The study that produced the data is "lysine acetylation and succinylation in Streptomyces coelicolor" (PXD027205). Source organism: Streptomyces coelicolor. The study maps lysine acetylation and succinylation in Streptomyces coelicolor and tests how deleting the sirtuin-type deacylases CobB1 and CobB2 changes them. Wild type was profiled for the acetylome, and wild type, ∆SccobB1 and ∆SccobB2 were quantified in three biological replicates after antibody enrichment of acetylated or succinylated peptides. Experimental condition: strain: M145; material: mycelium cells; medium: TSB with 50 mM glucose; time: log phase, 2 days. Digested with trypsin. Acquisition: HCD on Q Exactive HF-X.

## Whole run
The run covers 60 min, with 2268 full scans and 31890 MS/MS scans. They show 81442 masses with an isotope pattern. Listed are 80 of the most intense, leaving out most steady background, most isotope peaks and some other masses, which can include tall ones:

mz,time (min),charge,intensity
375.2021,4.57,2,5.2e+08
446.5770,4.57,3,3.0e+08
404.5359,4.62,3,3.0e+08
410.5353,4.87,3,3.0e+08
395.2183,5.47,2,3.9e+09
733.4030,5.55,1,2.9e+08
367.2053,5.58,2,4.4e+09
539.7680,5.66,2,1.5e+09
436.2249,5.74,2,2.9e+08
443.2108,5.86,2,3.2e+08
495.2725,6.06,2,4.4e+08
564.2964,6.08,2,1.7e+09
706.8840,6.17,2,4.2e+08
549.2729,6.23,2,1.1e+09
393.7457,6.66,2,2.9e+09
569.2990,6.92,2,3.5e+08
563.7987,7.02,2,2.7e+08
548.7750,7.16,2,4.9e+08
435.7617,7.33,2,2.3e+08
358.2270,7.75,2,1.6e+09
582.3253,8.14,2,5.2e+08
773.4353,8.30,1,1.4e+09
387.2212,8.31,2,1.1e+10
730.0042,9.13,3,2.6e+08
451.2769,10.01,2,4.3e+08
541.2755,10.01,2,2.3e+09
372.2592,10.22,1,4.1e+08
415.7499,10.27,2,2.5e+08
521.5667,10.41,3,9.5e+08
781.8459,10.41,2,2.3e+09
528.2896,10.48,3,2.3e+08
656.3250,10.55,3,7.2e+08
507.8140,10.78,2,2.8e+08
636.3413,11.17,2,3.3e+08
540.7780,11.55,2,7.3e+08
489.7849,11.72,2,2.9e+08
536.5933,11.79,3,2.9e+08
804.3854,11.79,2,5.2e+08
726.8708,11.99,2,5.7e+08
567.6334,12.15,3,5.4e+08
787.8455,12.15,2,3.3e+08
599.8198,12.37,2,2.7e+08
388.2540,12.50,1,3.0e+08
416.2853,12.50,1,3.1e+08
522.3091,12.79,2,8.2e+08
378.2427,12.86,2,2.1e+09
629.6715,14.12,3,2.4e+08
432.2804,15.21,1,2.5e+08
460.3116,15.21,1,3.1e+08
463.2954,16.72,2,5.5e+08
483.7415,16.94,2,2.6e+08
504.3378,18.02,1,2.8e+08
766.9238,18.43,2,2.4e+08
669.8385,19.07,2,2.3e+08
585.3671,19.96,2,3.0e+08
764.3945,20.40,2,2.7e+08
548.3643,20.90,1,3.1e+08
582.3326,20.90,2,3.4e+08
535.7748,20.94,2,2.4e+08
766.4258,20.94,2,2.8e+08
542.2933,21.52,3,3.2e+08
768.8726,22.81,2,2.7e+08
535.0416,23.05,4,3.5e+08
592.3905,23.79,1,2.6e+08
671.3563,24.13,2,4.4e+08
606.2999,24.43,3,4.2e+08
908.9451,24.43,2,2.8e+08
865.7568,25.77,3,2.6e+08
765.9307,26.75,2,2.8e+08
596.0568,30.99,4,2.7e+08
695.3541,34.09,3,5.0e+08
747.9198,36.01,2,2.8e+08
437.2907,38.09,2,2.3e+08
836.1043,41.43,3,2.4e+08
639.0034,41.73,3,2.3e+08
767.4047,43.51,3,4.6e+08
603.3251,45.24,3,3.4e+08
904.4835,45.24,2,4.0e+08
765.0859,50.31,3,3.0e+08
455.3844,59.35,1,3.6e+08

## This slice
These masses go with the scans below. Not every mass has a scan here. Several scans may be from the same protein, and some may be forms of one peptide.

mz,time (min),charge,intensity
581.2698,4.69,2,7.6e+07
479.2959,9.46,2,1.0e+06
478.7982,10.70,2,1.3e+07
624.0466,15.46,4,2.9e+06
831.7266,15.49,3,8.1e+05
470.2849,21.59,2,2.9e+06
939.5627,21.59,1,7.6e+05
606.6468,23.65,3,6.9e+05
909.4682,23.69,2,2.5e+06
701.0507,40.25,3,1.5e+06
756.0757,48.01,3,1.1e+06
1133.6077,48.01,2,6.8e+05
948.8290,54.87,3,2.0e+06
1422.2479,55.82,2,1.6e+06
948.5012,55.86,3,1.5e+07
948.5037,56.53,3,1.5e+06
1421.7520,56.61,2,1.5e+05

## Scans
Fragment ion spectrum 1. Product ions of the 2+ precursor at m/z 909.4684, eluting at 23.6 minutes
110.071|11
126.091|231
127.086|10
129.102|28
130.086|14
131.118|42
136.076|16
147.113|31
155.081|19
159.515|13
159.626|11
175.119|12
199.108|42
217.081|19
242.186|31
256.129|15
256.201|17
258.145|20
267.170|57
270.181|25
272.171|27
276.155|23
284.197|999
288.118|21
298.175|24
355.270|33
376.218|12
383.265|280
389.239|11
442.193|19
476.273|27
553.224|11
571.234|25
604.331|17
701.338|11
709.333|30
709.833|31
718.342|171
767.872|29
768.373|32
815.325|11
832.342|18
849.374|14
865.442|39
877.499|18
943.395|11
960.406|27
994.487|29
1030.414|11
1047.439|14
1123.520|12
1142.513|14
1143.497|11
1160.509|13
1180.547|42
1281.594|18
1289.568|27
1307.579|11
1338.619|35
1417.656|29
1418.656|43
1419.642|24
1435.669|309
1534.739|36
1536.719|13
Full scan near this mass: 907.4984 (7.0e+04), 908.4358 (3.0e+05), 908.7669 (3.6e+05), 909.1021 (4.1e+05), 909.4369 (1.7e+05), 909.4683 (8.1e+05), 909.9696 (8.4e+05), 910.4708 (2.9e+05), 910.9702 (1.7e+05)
Fragment annotation:
  147.113 y1
  276.155 y2
  389.239 y3
  476.273 y4
  604.331 y5
  865.442 y7
  994.487 y8
  1123.520 y9
  1180.547 y10
  1281.594 y11
  1338.619 y12
  1435.669 y13
  718.342 y13^2+
  1534.739 y14
  767.872 y14^2+
  284.197 b2
  383.265 b3
  129.102 y1-18
  130.086 y1-17
  258.145 y2-18
  1417.656 y13-18
  709.333 y13-18^2+
  267.170 b2-17
  256.201 a2
  355.270 a3
  127.086 internal PG-28
  155.081 internal PG
  242.186 internal K[Acetyl]V-28
  256.129 internal PGT
  270.181 internal K[Acetyl]V
  288.118 internal TGE
  442.193 internal PGTGE
  571.234 internal PGTGEE
  126.091 imm K(ac)-17
  709.833 y13-18^2+ M+1
  768.373 y14^2+ M+1
  1418.656 y13-18 M+1
Putative peptide: IK[Acetyl]VPGTGEEFNQSLEK
Conf.: 0.99
Source protein: succinate dehydrogenase (SCO0923, Q9RCY7)

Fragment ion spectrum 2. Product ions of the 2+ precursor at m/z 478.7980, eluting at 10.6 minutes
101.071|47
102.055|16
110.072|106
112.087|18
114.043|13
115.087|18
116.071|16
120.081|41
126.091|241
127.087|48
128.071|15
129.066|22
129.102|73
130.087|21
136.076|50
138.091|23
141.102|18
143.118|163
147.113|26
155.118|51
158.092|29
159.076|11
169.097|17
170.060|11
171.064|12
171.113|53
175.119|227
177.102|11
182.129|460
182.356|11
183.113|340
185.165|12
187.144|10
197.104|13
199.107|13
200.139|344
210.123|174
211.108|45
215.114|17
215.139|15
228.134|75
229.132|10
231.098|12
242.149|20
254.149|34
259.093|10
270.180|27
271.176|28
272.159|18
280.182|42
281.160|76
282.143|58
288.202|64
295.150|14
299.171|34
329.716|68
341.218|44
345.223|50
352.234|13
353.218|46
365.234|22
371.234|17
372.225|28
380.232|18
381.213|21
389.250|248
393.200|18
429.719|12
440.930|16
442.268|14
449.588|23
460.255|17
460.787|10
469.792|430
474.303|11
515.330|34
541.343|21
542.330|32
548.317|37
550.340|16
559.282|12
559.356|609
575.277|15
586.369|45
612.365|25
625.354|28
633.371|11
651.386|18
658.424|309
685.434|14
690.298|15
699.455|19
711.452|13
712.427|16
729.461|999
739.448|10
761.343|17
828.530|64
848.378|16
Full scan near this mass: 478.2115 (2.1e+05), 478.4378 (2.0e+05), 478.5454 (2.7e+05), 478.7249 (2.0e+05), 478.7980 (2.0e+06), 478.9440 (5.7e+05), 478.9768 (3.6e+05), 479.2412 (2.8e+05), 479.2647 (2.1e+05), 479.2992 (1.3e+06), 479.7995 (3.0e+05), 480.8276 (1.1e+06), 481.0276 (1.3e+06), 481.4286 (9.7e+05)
Fragment annotation:
  175.119 y1
  288.202 y2
  389.250 y3
  559.356 y4
  280.182 y4^2+
  658.424 y5
  329.716 y5^2+
  729.461 y6
  365.234 y6^2+
  828.530 y7
  228.134 b2
  299.171 b3
  158.092 y1-17
  372.225 y3-17
  541.343 y4-18
  542.330 y4-17
  711.452 y6-18
  210.123 b2-18
  211.108 b2-17
  281.160 b3-18
  282.143 b3-17
  380.232 b4-18
  381.213 b4-17
  550.340 b5-18
  651.386 b6-18
  101.071 a1
  200.139 a2
  271.176 a3
  469.792 parent-18^2+
  171.113 internal VA
  187.144 internal TL-28
  215.139 internal TL
  254.149 internal K[Acetyl]T-18
  270.180 internal VK[Acetyl]
  272.159 internal K[Acetyl]T
  341.218 internal AVK[Acetyl]
  442.268 internal AVK[Acetyl]T
  112.087 imm R-17
  126.091 imm K(ac)-17
  143.118 imm K(ac)
Putative peptide: QVAVK[Acetyl]TLR
Conf.: 0.99
Source protein: Probable serine/threonine-protein kinase SCO3848 (SCO3848, Q9XA16)

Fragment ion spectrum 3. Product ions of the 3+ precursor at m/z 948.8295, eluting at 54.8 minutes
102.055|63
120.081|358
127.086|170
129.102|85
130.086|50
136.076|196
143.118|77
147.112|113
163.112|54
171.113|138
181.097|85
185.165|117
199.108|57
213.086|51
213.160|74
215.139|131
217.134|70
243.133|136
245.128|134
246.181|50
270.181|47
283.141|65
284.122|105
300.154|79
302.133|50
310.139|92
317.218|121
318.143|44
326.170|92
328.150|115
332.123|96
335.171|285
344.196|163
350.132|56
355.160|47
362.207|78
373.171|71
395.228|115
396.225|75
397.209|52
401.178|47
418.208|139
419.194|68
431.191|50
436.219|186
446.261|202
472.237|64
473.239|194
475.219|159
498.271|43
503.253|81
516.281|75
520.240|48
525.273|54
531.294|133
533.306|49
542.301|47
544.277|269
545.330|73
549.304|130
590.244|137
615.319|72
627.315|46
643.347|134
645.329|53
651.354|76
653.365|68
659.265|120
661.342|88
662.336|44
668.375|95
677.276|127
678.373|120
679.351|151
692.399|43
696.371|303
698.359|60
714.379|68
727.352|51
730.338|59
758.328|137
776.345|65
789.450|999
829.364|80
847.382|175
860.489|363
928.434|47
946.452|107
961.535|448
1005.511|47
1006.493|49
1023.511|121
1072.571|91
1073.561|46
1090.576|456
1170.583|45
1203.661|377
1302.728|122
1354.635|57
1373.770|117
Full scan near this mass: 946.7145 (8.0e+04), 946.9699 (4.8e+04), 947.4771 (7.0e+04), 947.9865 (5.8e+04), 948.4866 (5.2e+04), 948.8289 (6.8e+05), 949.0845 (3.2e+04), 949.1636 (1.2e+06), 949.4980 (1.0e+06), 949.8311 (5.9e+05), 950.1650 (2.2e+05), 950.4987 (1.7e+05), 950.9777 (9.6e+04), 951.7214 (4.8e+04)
Fragment annotation:
  147.112 y1
  246.181 y2
  317.218 y3
  446.261 y4
  545.330 y5
  692.399 y6
  789.450 y7
  395.228 y7^2+
  860.489 y8
  961.535 y9
  1090.576 y10
  1203.661 y11
  1302.728 y12
  1373.770 y13
  129.102 y1-18
  130.086 y1-17
  1072.571 y10-18
  503.253 b8-17^2+
  727.352 b12-17^2+
  171.113 internal VA
  181.097 internal PT-18
  185.165 internal VI-28
  199.108 internal PT
  213.160 internal VI
  215.139 internal TL
  217.134 internal FP-28
  243.133 internal IE
  245.128 internal FP
  270.181 internal VAV
  284.122 internal N[Deamidated]SV-18
  300.154 internal VEA
  302.133 internal N[Deamidated]SV
  310.139 internal PTE-18
  328.150 internal PTE
  332.123 internal FN[Deamidated]S-18
  344.196 internal PFV
  350.132 internal FN[Deamidated]S
  362.207 internal TLF
  373.171 internal N[Deamidated]SVA
  473.239 internal PFVE
  475.219 internal FPTE
  544.277 internal PFVEA
  590.244 internal PTEFN[Deamidated]
  643.347 internal PFVEAV
  677.276 internal PTEFN[Deamidated]S
  102.055 imm E
  120.081 imm F
  136.076 imm Y
  143.118 imm K(ac)
Putative peptide: YK[Acetyl]TLFPTEFN[Deamidated]SVAVIETAPFVEAVK isolated at M+1
Conf.: 0.90
Source protein: Beta sliding clamp (dnaN, P27903)

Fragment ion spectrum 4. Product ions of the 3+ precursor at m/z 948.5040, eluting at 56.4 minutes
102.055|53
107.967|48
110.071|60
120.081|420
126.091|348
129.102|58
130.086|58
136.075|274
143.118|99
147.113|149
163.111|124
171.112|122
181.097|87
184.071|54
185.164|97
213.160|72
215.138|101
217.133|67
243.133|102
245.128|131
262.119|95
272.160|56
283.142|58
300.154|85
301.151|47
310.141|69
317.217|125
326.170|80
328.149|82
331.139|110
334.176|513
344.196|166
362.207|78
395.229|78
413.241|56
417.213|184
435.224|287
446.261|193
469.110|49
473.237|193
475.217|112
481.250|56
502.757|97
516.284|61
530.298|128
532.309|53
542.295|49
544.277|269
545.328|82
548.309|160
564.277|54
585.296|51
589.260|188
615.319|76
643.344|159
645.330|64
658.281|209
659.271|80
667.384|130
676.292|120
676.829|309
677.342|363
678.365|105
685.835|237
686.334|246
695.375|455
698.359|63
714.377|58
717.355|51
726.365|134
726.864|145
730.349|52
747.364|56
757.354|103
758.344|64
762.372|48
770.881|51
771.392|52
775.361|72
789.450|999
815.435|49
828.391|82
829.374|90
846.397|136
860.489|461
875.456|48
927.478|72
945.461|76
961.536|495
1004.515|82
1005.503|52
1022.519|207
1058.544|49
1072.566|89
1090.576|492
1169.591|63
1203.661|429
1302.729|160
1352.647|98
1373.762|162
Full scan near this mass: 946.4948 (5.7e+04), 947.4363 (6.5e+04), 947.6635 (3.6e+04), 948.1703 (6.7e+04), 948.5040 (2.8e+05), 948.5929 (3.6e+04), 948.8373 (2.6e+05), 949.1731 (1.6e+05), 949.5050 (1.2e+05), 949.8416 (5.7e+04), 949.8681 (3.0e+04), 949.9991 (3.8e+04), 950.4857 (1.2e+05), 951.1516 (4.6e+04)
Fragment annotation:
  147.113 y1
  317.217 y3
  446.261 y4
  545.328 y5
  789.450 y7
  395.229 y7^2+
  860.489 y8
  961.536 y9
  1090.576 y10
  1203.661 y11
  1302.729 y12
  1373.762 y13
  334.176 b2
  435.224 b3
  548.309 b4
  695.375 b5
  1022.519 b8
  1169.591 b9
  585.296 b9^2+
  685.835 b11^2+
  770.881 b13^2+
  129.102 y1-18
  130.086 y1-17
  1072.566 y10-18
  417.213 b3-18
  530.298 b4-18
  1004.515 b8-18
  502.757 b8-18^2+
  1352.647 b11-18
  676.829 b11-18^2+
  726.365 b12-18^2+
  762.372 b13-17^2+
  667.384 a5
  171.112 internal VA
  185.164 internal VI-28
  213.160 internal VI
  215.138 internal TL
  217.133 internal FP-28
  243.133 internal IE
  245.128 internal FP
  262.119 internal FN
  272.160 internal K[Acetyl]T
  283.142 internal NSV-18
  300.154 internal VEA
  301.151 internal NSV
  310.141 internal PTE-18
  328.149 internal PTE
  344.196 internal PFV
  362.207 internal TLF
  413.241 internal AVIE
  473.237 internal PFVE
  475.217 internal FPTE
  532.309 internal K[Acetyl]TLF
  544.277 internal PFVEA
  589.260 internal PTEFN
  643.344 internal PFVEAV
  676.292 internal PTEFNS
  102.055 imm E
  120.081 imm F
  126.091 imm K(ac)-17
  136.075 imm Y
  143.118 imm K(ac)
  686.334 b11^2+ M+1
  726.864 b12-18^2+ M+1
Putative peptide: YK[Acetyl]TLFPTEFNSVAVIETAPFVEAVK isolated at M+1
Conf.: 0.99
Source protein: Beta sliding clamp (dnaN, P27903)

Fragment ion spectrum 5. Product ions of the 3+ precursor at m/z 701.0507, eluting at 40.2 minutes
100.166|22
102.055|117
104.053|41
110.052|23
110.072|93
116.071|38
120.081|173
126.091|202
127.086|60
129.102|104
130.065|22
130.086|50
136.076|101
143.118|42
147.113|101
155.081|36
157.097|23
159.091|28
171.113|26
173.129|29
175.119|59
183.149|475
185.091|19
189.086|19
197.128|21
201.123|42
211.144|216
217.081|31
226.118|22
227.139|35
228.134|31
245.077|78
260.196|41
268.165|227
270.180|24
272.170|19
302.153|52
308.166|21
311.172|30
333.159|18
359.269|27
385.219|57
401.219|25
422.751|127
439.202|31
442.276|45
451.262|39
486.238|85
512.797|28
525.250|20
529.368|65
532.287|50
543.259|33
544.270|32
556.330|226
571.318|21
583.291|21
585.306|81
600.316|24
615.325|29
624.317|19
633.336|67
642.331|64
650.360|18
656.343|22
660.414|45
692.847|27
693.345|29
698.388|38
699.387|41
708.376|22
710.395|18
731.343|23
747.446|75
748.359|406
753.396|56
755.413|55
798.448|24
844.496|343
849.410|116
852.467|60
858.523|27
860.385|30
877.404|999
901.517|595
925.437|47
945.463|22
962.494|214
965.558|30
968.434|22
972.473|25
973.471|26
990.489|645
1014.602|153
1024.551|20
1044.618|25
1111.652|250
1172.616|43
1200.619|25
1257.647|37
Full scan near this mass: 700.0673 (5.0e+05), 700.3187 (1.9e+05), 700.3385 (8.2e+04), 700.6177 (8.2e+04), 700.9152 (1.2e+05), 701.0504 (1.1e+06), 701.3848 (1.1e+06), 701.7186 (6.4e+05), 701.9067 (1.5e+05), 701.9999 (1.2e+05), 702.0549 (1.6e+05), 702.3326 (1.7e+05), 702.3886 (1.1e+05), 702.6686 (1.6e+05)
Fragment annotation:
  147.113 y1
  260.196 y2
  529.368 y4
  660.414 y5
  747.446 y6
  844.496 y7
  422.751 y7^2+
  901.517 y8
  451.262 y8^2+
  1014.602 y9
  1111.652 y10
  556.330 y10^2+
  385.219 b3
  532.287 b4
  633.336 b5
  748.359 b6
  877.404 b7
  439.202 b7^2+
  990.489 b8
  544.270 b9^2+
  1200.619 b10
  1257.647 b11
  129.102 y1-18
  130.086 y1-17
  120.081 b2-17^2+
  615.325 b5-18
  308.166 b5-18^2+
  860.385 b7-17
  972.473 b8-18
  849.410 a7
  962.494 a8
  127.086 internal GP-28
  155.081 internal GP
  157.097 internal PS-28
  171.113 internal LG
  183.149 internal LP-28
  185.091 internal PS
  189.086 internal TD-28
  211.144 internal LP
  217.081 internal TD
  245.077 internal DE
  268.165 internal PLG
  270.180 internal K[Acetyl]V
  302.153 internal MK[Acetyl]
  401.219 internal MK[Acetyl]V
  486.238 internal PSMK[Acetyl]
  583.291 internal PLGPSM
  585.306 internal PSMK[Acetyl]V
  698.388 internal PSMK[Acetyl]VL
  102.055 imm E
  104.053 imm M
  126.091 imm K(ac)-17
  143.118 imm K(ac)
  973.471 b8-18 M+1
Putative peptide: RVEFTDELPLGPSMK[Acetyl]VLK
Conf.: 0.99
Source protein: Probable long-chain-fatty-acid-CoA ligase (SCO6968, Q9KZC1)

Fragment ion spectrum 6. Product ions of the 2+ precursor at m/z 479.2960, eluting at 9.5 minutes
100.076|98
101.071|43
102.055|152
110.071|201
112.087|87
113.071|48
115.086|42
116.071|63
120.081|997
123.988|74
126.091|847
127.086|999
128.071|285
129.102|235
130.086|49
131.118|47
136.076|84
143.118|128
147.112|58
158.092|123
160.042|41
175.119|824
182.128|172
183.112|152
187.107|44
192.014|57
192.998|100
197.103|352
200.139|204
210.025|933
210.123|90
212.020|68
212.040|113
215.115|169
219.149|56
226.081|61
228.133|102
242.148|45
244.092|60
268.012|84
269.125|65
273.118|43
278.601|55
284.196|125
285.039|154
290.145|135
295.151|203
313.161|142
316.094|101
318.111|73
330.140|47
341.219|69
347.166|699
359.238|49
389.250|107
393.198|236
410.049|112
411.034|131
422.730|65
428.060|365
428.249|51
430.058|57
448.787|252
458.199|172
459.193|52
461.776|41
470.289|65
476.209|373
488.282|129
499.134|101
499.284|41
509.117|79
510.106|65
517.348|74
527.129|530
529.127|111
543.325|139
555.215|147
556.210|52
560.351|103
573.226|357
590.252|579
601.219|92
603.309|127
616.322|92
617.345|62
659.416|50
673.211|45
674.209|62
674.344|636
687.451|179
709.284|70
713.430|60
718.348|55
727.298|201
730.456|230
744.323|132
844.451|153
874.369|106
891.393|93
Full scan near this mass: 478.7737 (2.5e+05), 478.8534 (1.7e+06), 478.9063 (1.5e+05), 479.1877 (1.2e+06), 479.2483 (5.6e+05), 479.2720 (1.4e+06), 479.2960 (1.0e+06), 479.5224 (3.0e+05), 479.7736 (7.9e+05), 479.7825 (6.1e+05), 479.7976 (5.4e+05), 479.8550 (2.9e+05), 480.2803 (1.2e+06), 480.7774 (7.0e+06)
Fragment annotation:
  175.119 y1
  389.250 y3
  560.351 y4
  659.416 y5
  730.456 y6
  228.133 b2
  158.092 y1-17
  543.325 y4-17
  713.430 y6-17
  210.123 b2-18
  101.071 a1
  200.139 a2
  470.289 parent-18^2+
  112.087 imm R-17
Putative peptide: QVAVK[Carbamyl]TLR
Conf.: 0.40
Close rivals: other (0.60)
Source protein: Probable serine/threonine-protein kinase SCO3848 (SCO3848, Q9XA16), if the peptide is right

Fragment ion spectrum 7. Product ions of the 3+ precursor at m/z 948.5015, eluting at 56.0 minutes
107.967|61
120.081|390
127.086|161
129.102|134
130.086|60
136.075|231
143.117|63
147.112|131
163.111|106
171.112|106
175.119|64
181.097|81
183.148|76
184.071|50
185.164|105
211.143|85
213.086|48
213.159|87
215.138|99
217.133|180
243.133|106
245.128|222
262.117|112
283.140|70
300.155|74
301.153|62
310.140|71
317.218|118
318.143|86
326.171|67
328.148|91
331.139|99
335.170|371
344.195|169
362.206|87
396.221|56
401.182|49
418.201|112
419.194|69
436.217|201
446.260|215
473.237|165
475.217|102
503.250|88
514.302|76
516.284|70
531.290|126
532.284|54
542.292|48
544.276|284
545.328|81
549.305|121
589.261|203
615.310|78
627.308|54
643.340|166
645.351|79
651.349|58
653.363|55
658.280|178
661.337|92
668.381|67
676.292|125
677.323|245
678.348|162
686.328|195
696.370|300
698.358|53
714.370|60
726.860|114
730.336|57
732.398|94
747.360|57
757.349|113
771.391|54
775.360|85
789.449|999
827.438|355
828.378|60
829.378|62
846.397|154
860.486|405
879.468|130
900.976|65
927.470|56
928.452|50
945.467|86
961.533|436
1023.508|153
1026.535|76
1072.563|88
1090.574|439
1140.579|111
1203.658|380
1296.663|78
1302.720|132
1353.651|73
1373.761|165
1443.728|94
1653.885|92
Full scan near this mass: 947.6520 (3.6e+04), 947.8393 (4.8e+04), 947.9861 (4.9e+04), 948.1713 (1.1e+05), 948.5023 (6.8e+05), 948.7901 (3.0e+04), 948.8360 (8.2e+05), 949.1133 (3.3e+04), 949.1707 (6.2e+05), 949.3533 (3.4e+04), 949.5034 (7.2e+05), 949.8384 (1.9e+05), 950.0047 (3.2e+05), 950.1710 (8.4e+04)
Fragment annotation:
  147.112 y1
  317.218 y3
  446.260 y4
  545.328 y5
  789.449 y7
  860.486 y8
  961.533 y9
  1090.574 y10
  1203.658 y11
  1302.720 y12
  1373.761 y13
  335.170 b2
  436.217 b3
  549.305 b4
  696.370 b5
  1023.508 b8
  686.328 b11^2+
  771.391 b13^2+
  129.102 y1-18
  130.086 y1-17
  1072.563 y10-18
  318.143 b2-17
  419.194 b3-17
  531.290 b4-18
  503.250 b8-18^2+
  1353.651 b11-18
  677.323 b11-18^2+
  726.860 b12-18^2+
  143.117 internal VA-28
  171.112 internal VA
  185.164 internal VI-28
  213.159 internal VI
  215.138 internal TL
  217.133 internal FP-28
  243.133 internal IE
  245.128 internal FP
  262.117 internal FN
  300.155 internal VEA
  310.140 internal PTE-18
  328.148 internal PTE
  344.195 internal PFV
  362.206 internal TLF
  473.237 internal PFVE
  475.217 internal FPTE
  544.276 internal PFVEA
  589.261 internal PTEFN
  643.340 internal PFVEAV
  676.292 internal PTEFNS
  120.081 imm F
  136.075 imm Y
Putative peptide: YK[Carbamyl]TLFPTEFNSVAVIETAPFVEAVK
Conf.: 0.85
Close rivals: other (0.15)
Source protein: Beta sliding clamp (dnaN, P27903)

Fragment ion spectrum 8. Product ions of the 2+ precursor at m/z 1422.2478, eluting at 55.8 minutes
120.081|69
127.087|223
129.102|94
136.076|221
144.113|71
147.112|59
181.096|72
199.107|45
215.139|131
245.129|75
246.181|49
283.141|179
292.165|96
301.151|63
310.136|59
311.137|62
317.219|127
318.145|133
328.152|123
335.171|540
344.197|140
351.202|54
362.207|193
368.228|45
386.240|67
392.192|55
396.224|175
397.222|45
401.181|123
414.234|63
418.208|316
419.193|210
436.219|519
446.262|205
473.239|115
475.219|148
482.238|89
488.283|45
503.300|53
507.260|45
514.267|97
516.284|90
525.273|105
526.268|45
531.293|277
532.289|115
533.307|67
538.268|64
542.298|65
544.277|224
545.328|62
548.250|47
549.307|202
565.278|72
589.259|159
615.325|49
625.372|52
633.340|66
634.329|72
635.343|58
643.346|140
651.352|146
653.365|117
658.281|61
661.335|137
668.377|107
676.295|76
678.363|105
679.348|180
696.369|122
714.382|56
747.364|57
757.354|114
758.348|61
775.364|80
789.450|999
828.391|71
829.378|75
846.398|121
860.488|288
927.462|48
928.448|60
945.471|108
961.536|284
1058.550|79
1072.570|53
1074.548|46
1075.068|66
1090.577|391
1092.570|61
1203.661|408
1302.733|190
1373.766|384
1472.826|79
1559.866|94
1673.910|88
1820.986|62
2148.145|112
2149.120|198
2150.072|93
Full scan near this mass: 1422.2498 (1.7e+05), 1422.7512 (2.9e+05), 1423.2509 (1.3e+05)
The same neutral mass as scan 7, at another charge and at about the same time. The peaks in common include scan 7's y5, y7, y8, y9, y10, y11, y12 and y13.
Fragment annotation:
  147.112 y1
  246.181 y2
  317.219 y3
  446.262 y4
  545.328 y5
  789.450 y7
  860.488 y8
  961.536 y9
  1090.577 y10
  1203.661 y11
  1302.733 y12
  1373.766 y13
  1472.826 y14
  1559.866 y15
  1673.910 y16
  1820.986 y17
  2148.145 y20
  335.171 b2
  436.219 b3
  549.307 b4
  696.369 b5
  129.102 y1-18
  1072.570 y10-18
  643.346 y12-17^2+
  318.145 b2-17
  418.208 b3-18
  419.193 b3-17
  531.293 b4-18
  678.363 b5-18
  679.348 b5-17
  668.377 a5
  181.096 internal PT-18
  199.107 internal PT
  215.139 internal TL
  245.129 internal FP
  283.141 internal NSV-18
  301.151 internal NSV
  328.152 internal PTE
  344.197 internal PFV
  362.207 internal TLF
  368.228 internal K[Carbamyl]TL-18
  386.240 internal K[Carbamyl]TL
  473.239 internal PFVE
  475.219 internal FPTE
  533.307 internal K[Carbamyl]TLF
  544.277 internal PFVEA
  589.259 internal PTEFN
  676.295 internal PTEFNS
  120.081 imm F
  136.076 imm Y
Putative peptide: YK[Carbamyl]TLFPTEFNSVAVIETAPFVEAVK
Conf.: 0.90
Source protein: Beta sliding clamp (dnaN, P27903)

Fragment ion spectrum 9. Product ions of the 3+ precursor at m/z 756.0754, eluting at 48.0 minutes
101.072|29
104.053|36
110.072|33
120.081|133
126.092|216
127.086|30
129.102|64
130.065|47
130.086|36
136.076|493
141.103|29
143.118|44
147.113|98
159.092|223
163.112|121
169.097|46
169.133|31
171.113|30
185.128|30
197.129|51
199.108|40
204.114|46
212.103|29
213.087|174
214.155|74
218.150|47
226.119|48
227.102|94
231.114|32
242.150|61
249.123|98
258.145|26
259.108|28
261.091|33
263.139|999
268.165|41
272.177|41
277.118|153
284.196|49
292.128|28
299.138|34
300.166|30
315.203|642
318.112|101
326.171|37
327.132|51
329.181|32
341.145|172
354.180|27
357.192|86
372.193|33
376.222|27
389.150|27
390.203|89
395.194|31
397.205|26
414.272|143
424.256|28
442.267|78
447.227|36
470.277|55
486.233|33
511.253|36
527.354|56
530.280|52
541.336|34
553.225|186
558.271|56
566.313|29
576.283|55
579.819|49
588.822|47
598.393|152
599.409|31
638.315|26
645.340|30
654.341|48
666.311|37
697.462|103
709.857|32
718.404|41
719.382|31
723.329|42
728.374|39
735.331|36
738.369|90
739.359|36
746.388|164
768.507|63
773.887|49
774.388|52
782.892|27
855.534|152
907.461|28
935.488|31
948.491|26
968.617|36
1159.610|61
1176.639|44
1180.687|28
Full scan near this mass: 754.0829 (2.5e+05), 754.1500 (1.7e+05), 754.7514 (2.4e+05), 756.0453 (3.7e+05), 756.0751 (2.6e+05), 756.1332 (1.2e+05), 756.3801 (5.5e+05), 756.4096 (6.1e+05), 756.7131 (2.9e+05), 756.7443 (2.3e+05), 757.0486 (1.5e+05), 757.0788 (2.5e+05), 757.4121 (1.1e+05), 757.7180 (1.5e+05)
Fragment annotation:
  147.113 y1
  218.150 y2
  315.203 y3
  414.272 y4
  527.354 y5
  598.393 y6
  697.462 y7
  855.534 y9
  968.617 y10
  1180.687 y12
  277.118 b2
  390.203 b3
  576.283 b4
  746.388 b5
  129.102 y1-18
  130.086 y1-17
  259.108 b2-18
  372.193 b3-18
  558.271 b4-18
  728.374 b5-18
  249.123 a2
  242.150 internal AVA
  258.145 internal SAV
  268.165 internal VPA
  284.196 internal VAL
  326.171 internal PDI
  327.132 internal NPD
  329.181 internal SAVA
  341.145 internal PEN
  470.277 internal LWK[Acetyl]
  511.253 internal K[Acetyl]PEN
  553.225 internal PENPD
  666.311 internal PENPDI
  120.081 imm F
  126.092 imm K(ac)-17
  143.118 imm K(ac)
  159.092 imm W
Putative peptide: EFLWK[Acetyl]PENPDISAVALVPAK
Conf.: 0.99
Source protein: Beta sliding clamp (dnaN, P27903)

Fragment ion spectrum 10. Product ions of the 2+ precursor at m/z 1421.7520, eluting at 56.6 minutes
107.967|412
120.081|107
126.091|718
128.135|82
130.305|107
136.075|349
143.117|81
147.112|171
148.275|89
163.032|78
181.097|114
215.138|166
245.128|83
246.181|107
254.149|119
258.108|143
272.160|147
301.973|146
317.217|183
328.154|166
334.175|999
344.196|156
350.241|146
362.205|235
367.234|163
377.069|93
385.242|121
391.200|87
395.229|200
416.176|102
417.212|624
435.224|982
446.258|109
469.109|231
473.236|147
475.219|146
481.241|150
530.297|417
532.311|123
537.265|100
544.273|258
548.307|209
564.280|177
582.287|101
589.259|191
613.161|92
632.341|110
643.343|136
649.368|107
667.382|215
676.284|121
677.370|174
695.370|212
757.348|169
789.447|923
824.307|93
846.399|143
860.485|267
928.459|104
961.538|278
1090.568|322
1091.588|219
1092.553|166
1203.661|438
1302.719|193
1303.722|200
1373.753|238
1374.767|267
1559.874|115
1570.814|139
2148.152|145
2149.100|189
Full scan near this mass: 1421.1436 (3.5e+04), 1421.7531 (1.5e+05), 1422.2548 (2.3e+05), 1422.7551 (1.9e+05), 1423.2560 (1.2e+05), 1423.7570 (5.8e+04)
Relative to scan 8, the neutral mass is about 0.99 Da lighter. Shared peaks include that scan's y8, y9, y10, y11, y12, y13, y15 and y20. Moved by the same mass: scan 8's b2 to 334.175, b3 to 435.224, b4 to 548.307, b5 to 695.370.
Fragment annotation:
  147.112 y1
  246.181 y2
  317.217 y3
  446.258 y4
  789.447 y7
  860.485 y8
  961.538 y9
  1090.568 y10
  1203.661 y11
  1302.719 y12
  1373.753 y13
  1559.874 y15
  2148.152 y20
  334.175 b2
  435.224 b3
  548.307 b4
  695.370 b5
  643.343 y12-17^2+
  417.212 b3-18
  530.297 b4-18
  677.370 b5-18
  667.382 a5
  215.138 internal TL
  245.128 internal FP
  254.149 internal K[Acetyl]T-18
  272.160 internal K[Acetyl]T
  344.196 internal PFV
  362.205 internal TLF
  367.234 internal K[Acetyl]TL-18
  385.242 internal K[Acetyl]TL
  473.236 internal PFVE
  475.219 internal FPTE
  532.311 internal K[Acetyl]TLF
  544.273 internal PFVEA
  589.259 internal PTEFN
  120.081 imm F
  126.091 imm K(ac)-17
  136.075 imm Y
  143.117 imm K(ac)
  1303.722 y12 M+1
  1374.767 y13 M+1
Putative peptide: YK[Acetyl]TLFPTEFNSVAVIETAPFVEAVK
Conf.: 0.99
Source protein: Beta sliding clamp (dnaN, P27903)

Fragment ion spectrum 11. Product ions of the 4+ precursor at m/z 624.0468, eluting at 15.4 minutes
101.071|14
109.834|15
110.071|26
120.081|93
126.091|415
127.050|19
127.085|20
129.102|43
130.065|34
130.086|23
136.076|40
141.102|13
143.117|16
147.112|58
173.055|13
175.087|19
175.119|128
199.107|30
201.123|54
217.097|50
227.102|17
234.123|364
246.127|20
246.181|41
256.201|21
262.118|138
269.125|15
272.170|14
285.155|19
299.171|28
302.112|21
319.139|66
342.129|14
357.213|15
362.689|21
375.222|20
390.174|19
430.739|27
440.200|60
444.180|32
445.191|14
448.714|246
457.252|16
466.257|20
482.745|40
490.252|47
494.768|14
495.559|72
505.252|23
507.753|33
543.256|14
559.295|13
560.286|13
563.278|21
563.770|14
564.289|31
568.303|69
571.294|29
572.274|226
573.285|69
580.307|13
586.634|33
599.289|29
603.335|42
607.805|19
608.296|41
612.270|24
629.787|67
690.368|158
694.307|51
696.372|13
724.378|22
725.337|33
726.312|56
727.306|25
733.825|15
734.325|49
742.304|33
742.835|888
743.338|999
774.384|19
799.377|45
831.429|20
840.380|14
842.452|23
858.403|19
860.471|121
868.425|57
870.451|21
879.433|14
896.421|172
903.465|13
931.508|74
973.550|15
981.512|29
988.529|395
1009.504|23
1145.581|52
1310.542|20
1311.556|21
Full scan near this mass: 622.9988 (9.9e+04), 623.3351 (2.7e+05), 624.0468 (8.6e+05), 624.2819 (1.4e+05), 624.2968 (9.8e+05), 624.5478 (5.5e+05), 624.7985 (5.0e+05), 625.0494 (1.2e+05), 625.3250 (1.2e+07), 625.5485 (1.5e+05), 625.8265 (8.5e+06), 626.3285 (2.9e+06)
Fragment annotation:
  175.119 y1
  580.307 y4
  858.403 y6
  507.753 y7^2+
  572.274 y8^2+
  629.787 y9^2+
  694.307 y10^2+
  742.835 y11^2+
  495.559 y11^3+
  799.377 y12^2+
  173.055 b2
  444.180 b4
  612.270 b6
  726.312 b7
  896.421 b8
  448.714 b8^2+
  1009.504 b9
  505.252 b9^2+
  563.278 y4-17
  840.380 y6-18
  733.825 y11-18^2+
  734.325 y11-17^2+
  262.118 b5-18^2+
  440.200 b8-17^2+
  868.425 a8
  981.512 a9
  342.129 internal PED
  742.304 internal PEDERD
  126.091 imm K(ac)-17
  136.076 imm Y
  143.117 imm K(ac)
  743.338 y11^2+ M+1
Putative peptide: GDDRPANK[Acetyl]IPEDERDYYLER
Conf.: 0.99
Source protein: succinate dehydrogenase (SCO0923, Q9RCY7)

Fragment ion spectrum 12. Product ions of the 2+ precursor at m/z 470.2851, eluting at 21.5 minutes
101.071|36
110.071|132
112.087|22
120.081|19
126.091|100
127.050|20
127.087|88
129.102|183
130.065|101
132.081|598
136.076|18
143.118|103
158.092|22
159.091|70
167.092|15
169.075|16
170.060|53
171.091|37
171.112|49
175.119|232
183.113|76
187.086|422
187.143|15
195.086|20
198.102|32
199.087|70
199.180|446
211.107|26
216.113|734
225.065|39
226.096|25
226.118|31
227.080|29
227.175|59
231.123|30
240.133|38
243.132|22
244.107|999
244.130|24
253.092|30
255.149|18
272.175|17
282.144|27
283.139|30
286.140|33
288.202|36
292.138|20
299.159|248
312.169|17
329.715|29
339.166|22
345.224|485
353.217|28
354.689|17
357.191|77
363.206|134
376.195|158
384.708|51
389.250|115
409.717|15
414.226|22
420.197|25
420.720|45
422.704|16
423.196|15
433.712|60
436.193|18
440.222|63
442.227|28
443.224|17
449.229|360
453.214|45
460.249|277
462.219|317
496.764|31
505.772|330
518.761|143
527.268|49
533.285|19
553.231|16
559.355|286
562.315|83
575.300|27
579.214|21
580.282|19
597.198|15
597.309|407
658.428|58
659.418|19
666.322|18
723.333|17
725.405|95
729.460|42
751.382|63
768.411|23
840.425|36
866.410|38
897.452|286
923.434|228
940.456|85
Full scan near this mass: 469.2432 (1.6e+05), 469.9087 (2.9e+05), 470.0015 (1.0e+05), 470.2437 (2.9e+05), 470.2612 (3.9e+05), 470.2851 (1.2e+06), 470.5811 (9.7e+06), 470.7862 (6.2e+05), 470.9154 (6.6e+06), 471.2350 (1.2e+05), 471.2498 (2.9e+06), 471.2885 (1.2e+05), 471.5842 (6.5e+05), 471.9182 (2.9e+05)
Against scan 2, this peptide measures about 17.03 Da lighter. The peaks in common include that scan's y1, y2, y3, y4, y5, y5^2+ and y6. Moved by the same mass: scan 2's b2 to 211.107, b3 to 282.144.
Fragment annotation:
  175.119 y1
  288.202 y2
  389.250 y3
  559.355 y4
  658.428 y5
  329.715 y5^2+
  729.460 y6
  211.107 b2
  282.144 b3
  158.092 y1-17
  363.206 b4-18
  183.113 a2
  101.071 imm Q
  112.087 imm R-17
  126.091 imm K(ac)-17
  143.118 imm K(ac)
Putative peptide: [Gln->pyro-Glu]-QVAVK[Acetyl]TLR
Conf.: 0.90
Source protein: Probable serine/threonine-protein kinase SCO3848 (SCO3848, Q9XA16)

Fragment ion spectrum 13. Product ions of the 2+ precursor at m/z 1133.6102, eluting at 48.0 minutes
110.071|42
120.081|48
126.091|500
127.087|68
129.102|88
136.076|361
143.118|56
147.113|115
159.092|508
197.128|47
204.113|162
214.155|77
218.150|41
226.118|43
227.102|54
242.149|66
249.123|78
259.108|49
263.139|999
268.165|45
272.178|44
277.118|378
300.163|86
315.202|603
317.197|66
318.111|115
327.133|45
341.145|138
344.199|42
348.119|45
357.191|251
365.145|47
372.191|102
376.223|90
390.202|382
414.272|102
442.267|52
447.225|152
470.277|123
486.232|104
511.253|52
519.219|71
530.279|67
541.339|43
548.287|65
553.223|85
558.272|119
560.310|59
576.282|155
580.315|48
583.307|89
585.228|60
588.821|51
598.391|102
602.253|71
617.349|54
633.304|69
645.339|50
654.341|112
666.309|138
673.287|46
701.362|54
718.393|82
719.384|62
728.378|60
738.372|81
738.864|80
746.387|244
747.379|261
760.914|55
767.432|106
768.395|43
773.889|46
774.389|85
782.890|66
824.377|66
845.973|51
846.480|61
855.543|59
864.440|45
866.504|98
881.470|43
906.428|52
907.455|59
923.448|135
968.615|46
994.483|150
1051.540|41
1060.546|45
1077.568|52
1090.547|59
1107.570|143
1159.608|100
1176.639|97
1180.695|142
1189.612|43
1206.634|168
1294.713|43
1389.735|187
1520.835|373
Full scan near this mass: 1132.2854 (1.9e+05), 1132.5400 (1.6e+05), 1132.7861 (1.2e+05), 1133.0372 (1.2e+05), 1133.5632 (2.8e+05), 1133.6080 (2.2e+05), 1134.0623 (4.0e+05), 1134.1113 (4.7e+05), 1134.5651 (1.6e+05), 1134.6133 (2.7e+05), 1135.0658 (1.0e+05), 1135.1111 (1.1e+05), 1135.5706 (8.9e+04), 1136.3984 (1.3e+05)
The same neutral mass as scan 9, at another charge and at about the same time. The peaks in common include scan 9's b5, y1, y2, y3, y4, y6, y10 and y12.
Fragment annotation:
  147.113 y1
  218.150 y2
  315.202 y3
  414.272 y4
  598.391 y6
  968.615 y10
  1180.695 y12
  1520.835 y15
  760.914 y15^2+
  845.973 y16^2+
  277.118 b2
  390.202 b3
  576.282 b4
  746.387 b5
  1060.546 b19^2+
  129.102 y1-18
  259.108 b2-18
  372.191 b3-18
  558.272 b4-18
  728.378 b5-18
  1051.540 b19-18^2+
  249.123 a2
  548.287 a4
  718.393 a5
  242.149 internal AVA
  268.165 internal VPA
  341.145 internal PEN
  470.277 internal LWK[Acetyl]
  511.253 internal K[Acetyl]PEN
  553.223 internal PENPD
  583.307 internal PDISAV
  666.309 internal PENPDI
  120.081 imm F
  126.091 imm K(ac)-17
  143.118 imm K(ac)
  159.092 imm W
  846.480 y16^2+ M+1
Putative peptide: EFLWK[Acetyl]PENPDISAVALVPAK
Conf.: 0.99
Source protein: Beta sliding clamp (dnaN, P27903)

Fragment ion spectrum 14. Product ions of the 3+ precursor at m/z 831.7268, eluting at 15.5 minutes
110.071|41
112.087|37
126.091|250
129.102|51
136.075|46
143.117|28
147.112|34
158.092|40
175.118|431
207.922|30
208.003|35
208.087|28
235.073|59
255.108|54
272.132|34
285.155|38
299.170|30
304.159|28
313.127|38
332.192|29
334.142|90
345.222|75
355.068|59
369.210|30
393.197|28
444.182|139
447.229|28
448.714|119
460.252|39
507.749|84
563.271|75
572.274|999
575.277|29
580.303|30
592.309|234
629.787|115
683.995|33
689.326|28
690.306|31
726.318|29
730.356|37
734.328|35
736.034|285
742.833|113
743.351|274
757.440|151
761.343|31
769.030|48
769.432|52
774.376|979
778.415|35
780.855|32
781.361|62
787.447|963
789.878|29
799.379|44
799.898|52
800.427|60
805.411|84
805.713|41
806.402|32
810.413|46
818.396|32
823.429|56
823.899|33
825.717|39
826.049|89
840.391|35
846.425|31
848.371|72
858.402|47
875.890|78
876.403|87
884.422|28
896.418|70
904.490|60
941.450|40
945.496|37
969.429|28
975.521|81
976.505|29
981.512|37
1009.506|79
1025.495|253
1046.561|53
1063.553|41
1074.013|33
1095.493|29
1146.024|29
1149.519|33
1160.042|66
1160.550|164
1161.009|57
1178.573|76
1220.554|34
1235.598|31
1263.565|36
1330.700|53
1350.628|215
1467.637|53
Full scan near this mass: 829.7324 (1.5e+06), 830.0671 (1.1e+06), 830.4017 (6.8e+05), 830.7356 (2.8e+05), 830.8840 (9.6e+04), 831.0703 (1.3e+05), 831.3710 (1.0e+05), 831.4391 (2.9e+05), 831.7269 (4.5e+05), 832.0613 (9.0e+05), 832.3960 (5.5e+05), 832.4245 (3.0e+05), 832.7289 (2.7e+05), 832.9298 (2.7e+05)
Same neutral mass as scan 11, at another charge and at about the same time. Recurring here: scan 11's y1, y4, y6, y7^2+, y8^2+, y9^2+, y11^2+ and y12^2+.
Fragment annotation:
  175.118 y1
  304.159 y2
  580.303 y4
  858.402 y6
  507.749 y7^2+
  572.274 y8^2+
  629.787 y9^2+
  742.833 y11^2+
  799.379 y12^2+
  884.422 y13^2+
  941.450 y14^2+
  1025.495 y16^2+
  736.034 y17^3+
  774.376 y18^3+
  444.182 b4
  726.318 b7
  896.418 b8
  448.714 b8^2+
  1009.506 b9
  1235.598 b11
  1350.628 b12
  818.396 b14^2+
  875.890 b15^2+
  1095.493 b18^2+
  1160.042 b19^2+
  158.092 y1-17
  563.271 y4-17
  840.391 y6-18
  1467.637 y11-17
  734.328 y11-17^2+
  981.512 a9
  825.717 parent-18^3+
  826.049 parent-17^3+
  112.087 imm R-17
  126.091 imm K(ac)-17
  136.075 imm Y
  143.117 imm K(ac)
  1160.550 b19^2+ M+1
Putative peptide: GDDRPANK[Acetyl]IPEDERDYYLER
Conf.: 0.99
Source protein: succinate dehydrogenase (SCO0923, Q9RCY7)

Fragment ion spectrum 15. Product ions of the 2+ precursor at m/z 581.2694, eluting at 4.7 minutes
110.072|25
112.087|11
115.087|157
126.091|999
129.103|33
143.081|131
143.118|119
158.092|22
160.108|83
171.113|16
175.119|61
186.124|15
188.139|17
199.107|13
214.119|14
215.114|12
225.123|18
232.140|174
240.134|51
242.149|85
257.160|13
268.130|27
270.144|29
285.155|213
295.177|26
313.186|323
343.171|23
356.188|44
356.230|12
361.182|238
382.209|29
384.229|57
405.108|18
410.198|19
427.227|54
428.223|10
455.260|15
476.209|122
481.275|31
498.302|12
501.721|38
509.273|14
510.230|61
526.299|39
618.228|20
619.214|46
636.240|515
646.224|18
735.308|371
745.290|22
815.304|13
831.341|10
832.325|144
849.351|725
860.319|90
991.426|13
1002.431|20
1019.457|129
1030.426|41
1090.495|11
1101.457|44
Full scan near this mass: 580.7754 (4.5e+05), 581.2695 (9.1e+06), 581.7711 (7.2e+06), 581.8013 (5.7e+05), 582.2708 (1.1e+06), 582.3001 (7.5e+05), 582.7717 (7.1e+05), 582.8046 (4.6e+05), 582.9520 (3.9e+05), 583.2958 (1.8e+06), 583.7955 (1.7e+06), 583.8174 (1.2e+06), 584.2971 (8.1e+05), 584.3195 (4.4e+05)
Fragment annotation:
  175.119 y1
  232.140 y2
  361.182 y3
  476.209 y4
  636.240 y5
  735.308 y6
  849.351 y7
  1019.457 y8
  510.230 y8^2+
  1090.495 y9
  143.081 b2
  313.186 b3
  427.227 b4
  526.299 b5
  158.092 y1-17
  215.114 y2-17
  343.171 y3-18
  618.228 y5-18
  619.214 y5-17
  831.341 y7-18
  832.325 y7-17
  1002.431 y8-17
  501.721 y8-17^2+
  295.177 b3-18
  410.198 b4-17
  509.273 b5-17
  115.087 a2
  498.302 a5
  186.124 internal NV-28
  214.119 internal NV
  242.149 internal AK[Acetyl]
  257.160 internal K[Acetyl]N-28
  285.155 internal K[Acetyl]N
  405.108 internal C[Carbamidomethyl]DE
  455.260 internal AK[Acetyl]NV
  112.087 imm R-17
  126.091 imm K(ac)-17
  143.118 imm K(ac)
Putative peptide: AAK[Acetyl]NVC[Carbamidomethyl]DEGR
Conf.: 0.99
Source protein: succinate dehydrogenase (SCO0923, Q9RCY7)

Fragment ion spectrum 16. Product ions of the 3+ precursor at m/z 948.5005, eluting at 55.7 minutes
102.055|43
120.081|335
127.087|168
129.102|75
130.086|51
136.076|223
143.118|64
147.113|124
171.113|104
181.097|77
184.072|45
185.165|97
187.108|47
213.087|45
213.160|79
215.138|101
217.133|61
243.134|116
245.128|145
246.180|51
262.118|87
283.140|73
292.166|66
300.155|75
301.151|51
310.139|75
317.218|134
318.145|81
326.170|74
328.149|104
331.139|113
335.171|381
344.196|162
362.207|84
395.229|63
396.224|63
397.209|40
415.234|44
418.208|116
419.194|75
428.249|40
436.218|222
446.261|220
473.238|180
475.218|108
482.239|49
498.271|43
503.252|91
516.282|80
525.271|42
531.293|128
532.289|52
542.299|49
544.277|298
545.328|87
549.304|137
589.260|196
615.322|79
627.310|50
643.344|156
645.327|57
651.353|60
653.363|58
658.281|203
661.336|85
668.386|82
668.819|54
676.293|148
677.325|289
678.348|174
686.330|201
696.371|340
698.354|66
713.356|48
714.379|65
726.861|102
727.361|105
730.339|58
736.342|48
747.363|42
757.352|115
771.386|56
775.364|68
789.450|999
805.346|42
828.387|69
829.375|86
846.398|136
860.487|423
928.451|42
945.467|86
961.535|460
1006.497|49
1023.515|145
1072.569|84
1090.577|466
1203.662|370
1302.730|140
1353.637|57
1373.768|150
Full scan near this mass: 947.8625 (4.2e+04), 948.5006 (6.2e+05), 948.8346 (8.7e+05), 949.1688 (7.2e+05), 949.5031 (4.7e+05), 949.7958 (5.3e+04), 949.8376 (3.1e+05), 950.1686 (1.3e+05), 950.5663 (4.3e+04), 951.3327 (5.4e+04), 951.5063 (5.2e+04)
The same neutral mass as scan 8, at another charge and at about the same time. Shared peaks include scan 8's y5, y7, y8, y9, y10, y11, y12 and y13.
Fragment annotation:
  147.113 y1
  246.180 y2
  317.218 y3
  446.261 y4
  545.328 y5
  789.450 y7
  395.229 y7^2+
  860.487 y8
  961.535 y9
  1090.577 y10
  1203.662 y11
  1302.730 y12
  1373.768 y13
  335.171 b2
  436.218 b3
  549.304 b4
  696.371 b5
  1023.515 b8
  686.330 b11^2+
  771.386 b13^2+
  129.102 y1-18
  130.086 y1-17
  428.249 y4-18
  1072.569 y10-18
  318.145 b2-17
  418.208 b3-18
  419.194 b3-17
  531.293 b4-18
  1006.497 b8-17
  503.252 b8-18^2+
  1353.637 b11-18
  677.325 b11-18^2+
  726.861 b12-18^2+
  143.118 internal VA-28
  171.113 internal VA
  185.165 internal VI-28
  187.108 internal SV
  213.160 internal VI
  215.138 internal TL
  217.133 internal FP-28
  243.134 internal IE
  245.128 internal FP
  262.118 internal FN
  283.140 internal NSV-18
  300.155 internal VEA
  301.151 internal NSV
  310.139 internal PTE-18
  328.149 internal PTE
  344.196 internal PFV
  362.207 internal TLF
  415.234 internal APFV
  473.238 internal PFVE
  475.218 internal FPTE
  544.277 internal PFVEA
  589.260 internal PTEFN
  643.344 internal PFVEAV
  676.293 internal PTEFNS
  102.055 imm E
  120.081 imm F
  136.076 imm Y
  727.361 b12-18^2+ M+1
Putative peptide: YK[Carbamyl]TLFPTEFNSVAVIETAPFVEAVK
Conf.: 0.90
Source protein: Beta sliding clamp (dnaN, P27903)

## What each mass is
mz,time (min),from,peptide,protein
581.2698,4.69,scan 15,AAK[Acetyl]NVC[Carbamidomethyl]DEGR,succinate dehydrogenase (Q9RCY7)
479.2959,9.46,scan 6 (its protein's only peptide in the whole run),QVAVK[Carbamyl]TLR (only a guess),"SCO3848, if the peptide is right (rests on one peptide)"
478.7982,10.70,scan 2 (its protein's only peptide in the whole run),QVAVK[Acetyl]TLR,SCO3848 (rests on one peptide)
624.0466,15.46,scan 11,GDDRPANK[Acetyl]IPEDERDYYLER,succinate dehydrogenase (Q9RCY7)
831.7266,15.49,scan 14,GDDRPANK[Acetyl]IPEDERDYYLER,succinate dehydrogenase (Q9RCY7)
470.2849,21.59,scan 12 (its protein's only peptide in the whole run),[Gln->pyro-Glu]-QVAVK[Acetyl]TLR,SCO3848 (rests on one peptide)
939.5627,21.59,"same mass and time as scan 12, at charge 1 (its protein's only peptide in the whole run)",[Gln->pyro-Glu]-QVAVK[Acetyl]TLR,SCO3848 (rests on one peptide)
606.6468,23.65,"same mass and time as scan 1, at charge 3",IK[Acetyl]VPGTGEEFNQSLEK,succinate dehydrogenase (Q9RCY7)
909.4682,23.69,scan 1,IK[Acetyl]VPGTGEEFNQSLEK,succinate dehydrogenase (Q9RCY7)
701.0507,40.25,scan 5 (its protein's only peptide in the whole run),RVEFTDELPLGPSMK[Acetyl]VLK,Probable long-chain-fatty-acid-CoA ligase (Q9KZC1) (rests on one peptide)
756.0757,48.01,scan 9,EFLWK[Acetyl]PENPDISAVALVPAK,dnaN
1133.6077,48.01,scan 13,EFLWK[Acetyl]PENPDISAVALVPAK,dnaN
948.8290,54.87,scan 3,YK[Acetyl]TLFPTEFN[Deamidated]SVAVIETAPFVEAVK isolated at M+1,dnaN
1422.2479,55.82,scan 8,YK[Carbamyl]TLFPTEFNSVAVIETAPFVEAVK,dnaN
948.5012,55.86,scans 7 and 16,YK[Carbamyl]TLFPTEFNSVAVIETAPFVEAVK,dnaN
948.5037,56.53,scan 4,YK[Acetyl]TLFPTEFNSVAVIETAPFVEAVK isolated at M+1,dnaN
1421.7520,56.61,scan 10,YK[Acetyl]TLFPTEFNSVAVIETAPFVEAVK,dnaN

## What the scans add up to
- Scans 1, 11, 14 and 15: 3 peptides of succinate dehydrogenase (SCO0923, Q9RCY7). These scans cover residues 311-330, 347-356 and 552-567 of its 649 residues.
- Scans 3, 4, 7, 8, 9, 10, 13 and 16: 2 peptides of Beta sliding clamp (dnaN, P27903). These scans cover residues 178-197 and 247-271 of its 376 residues.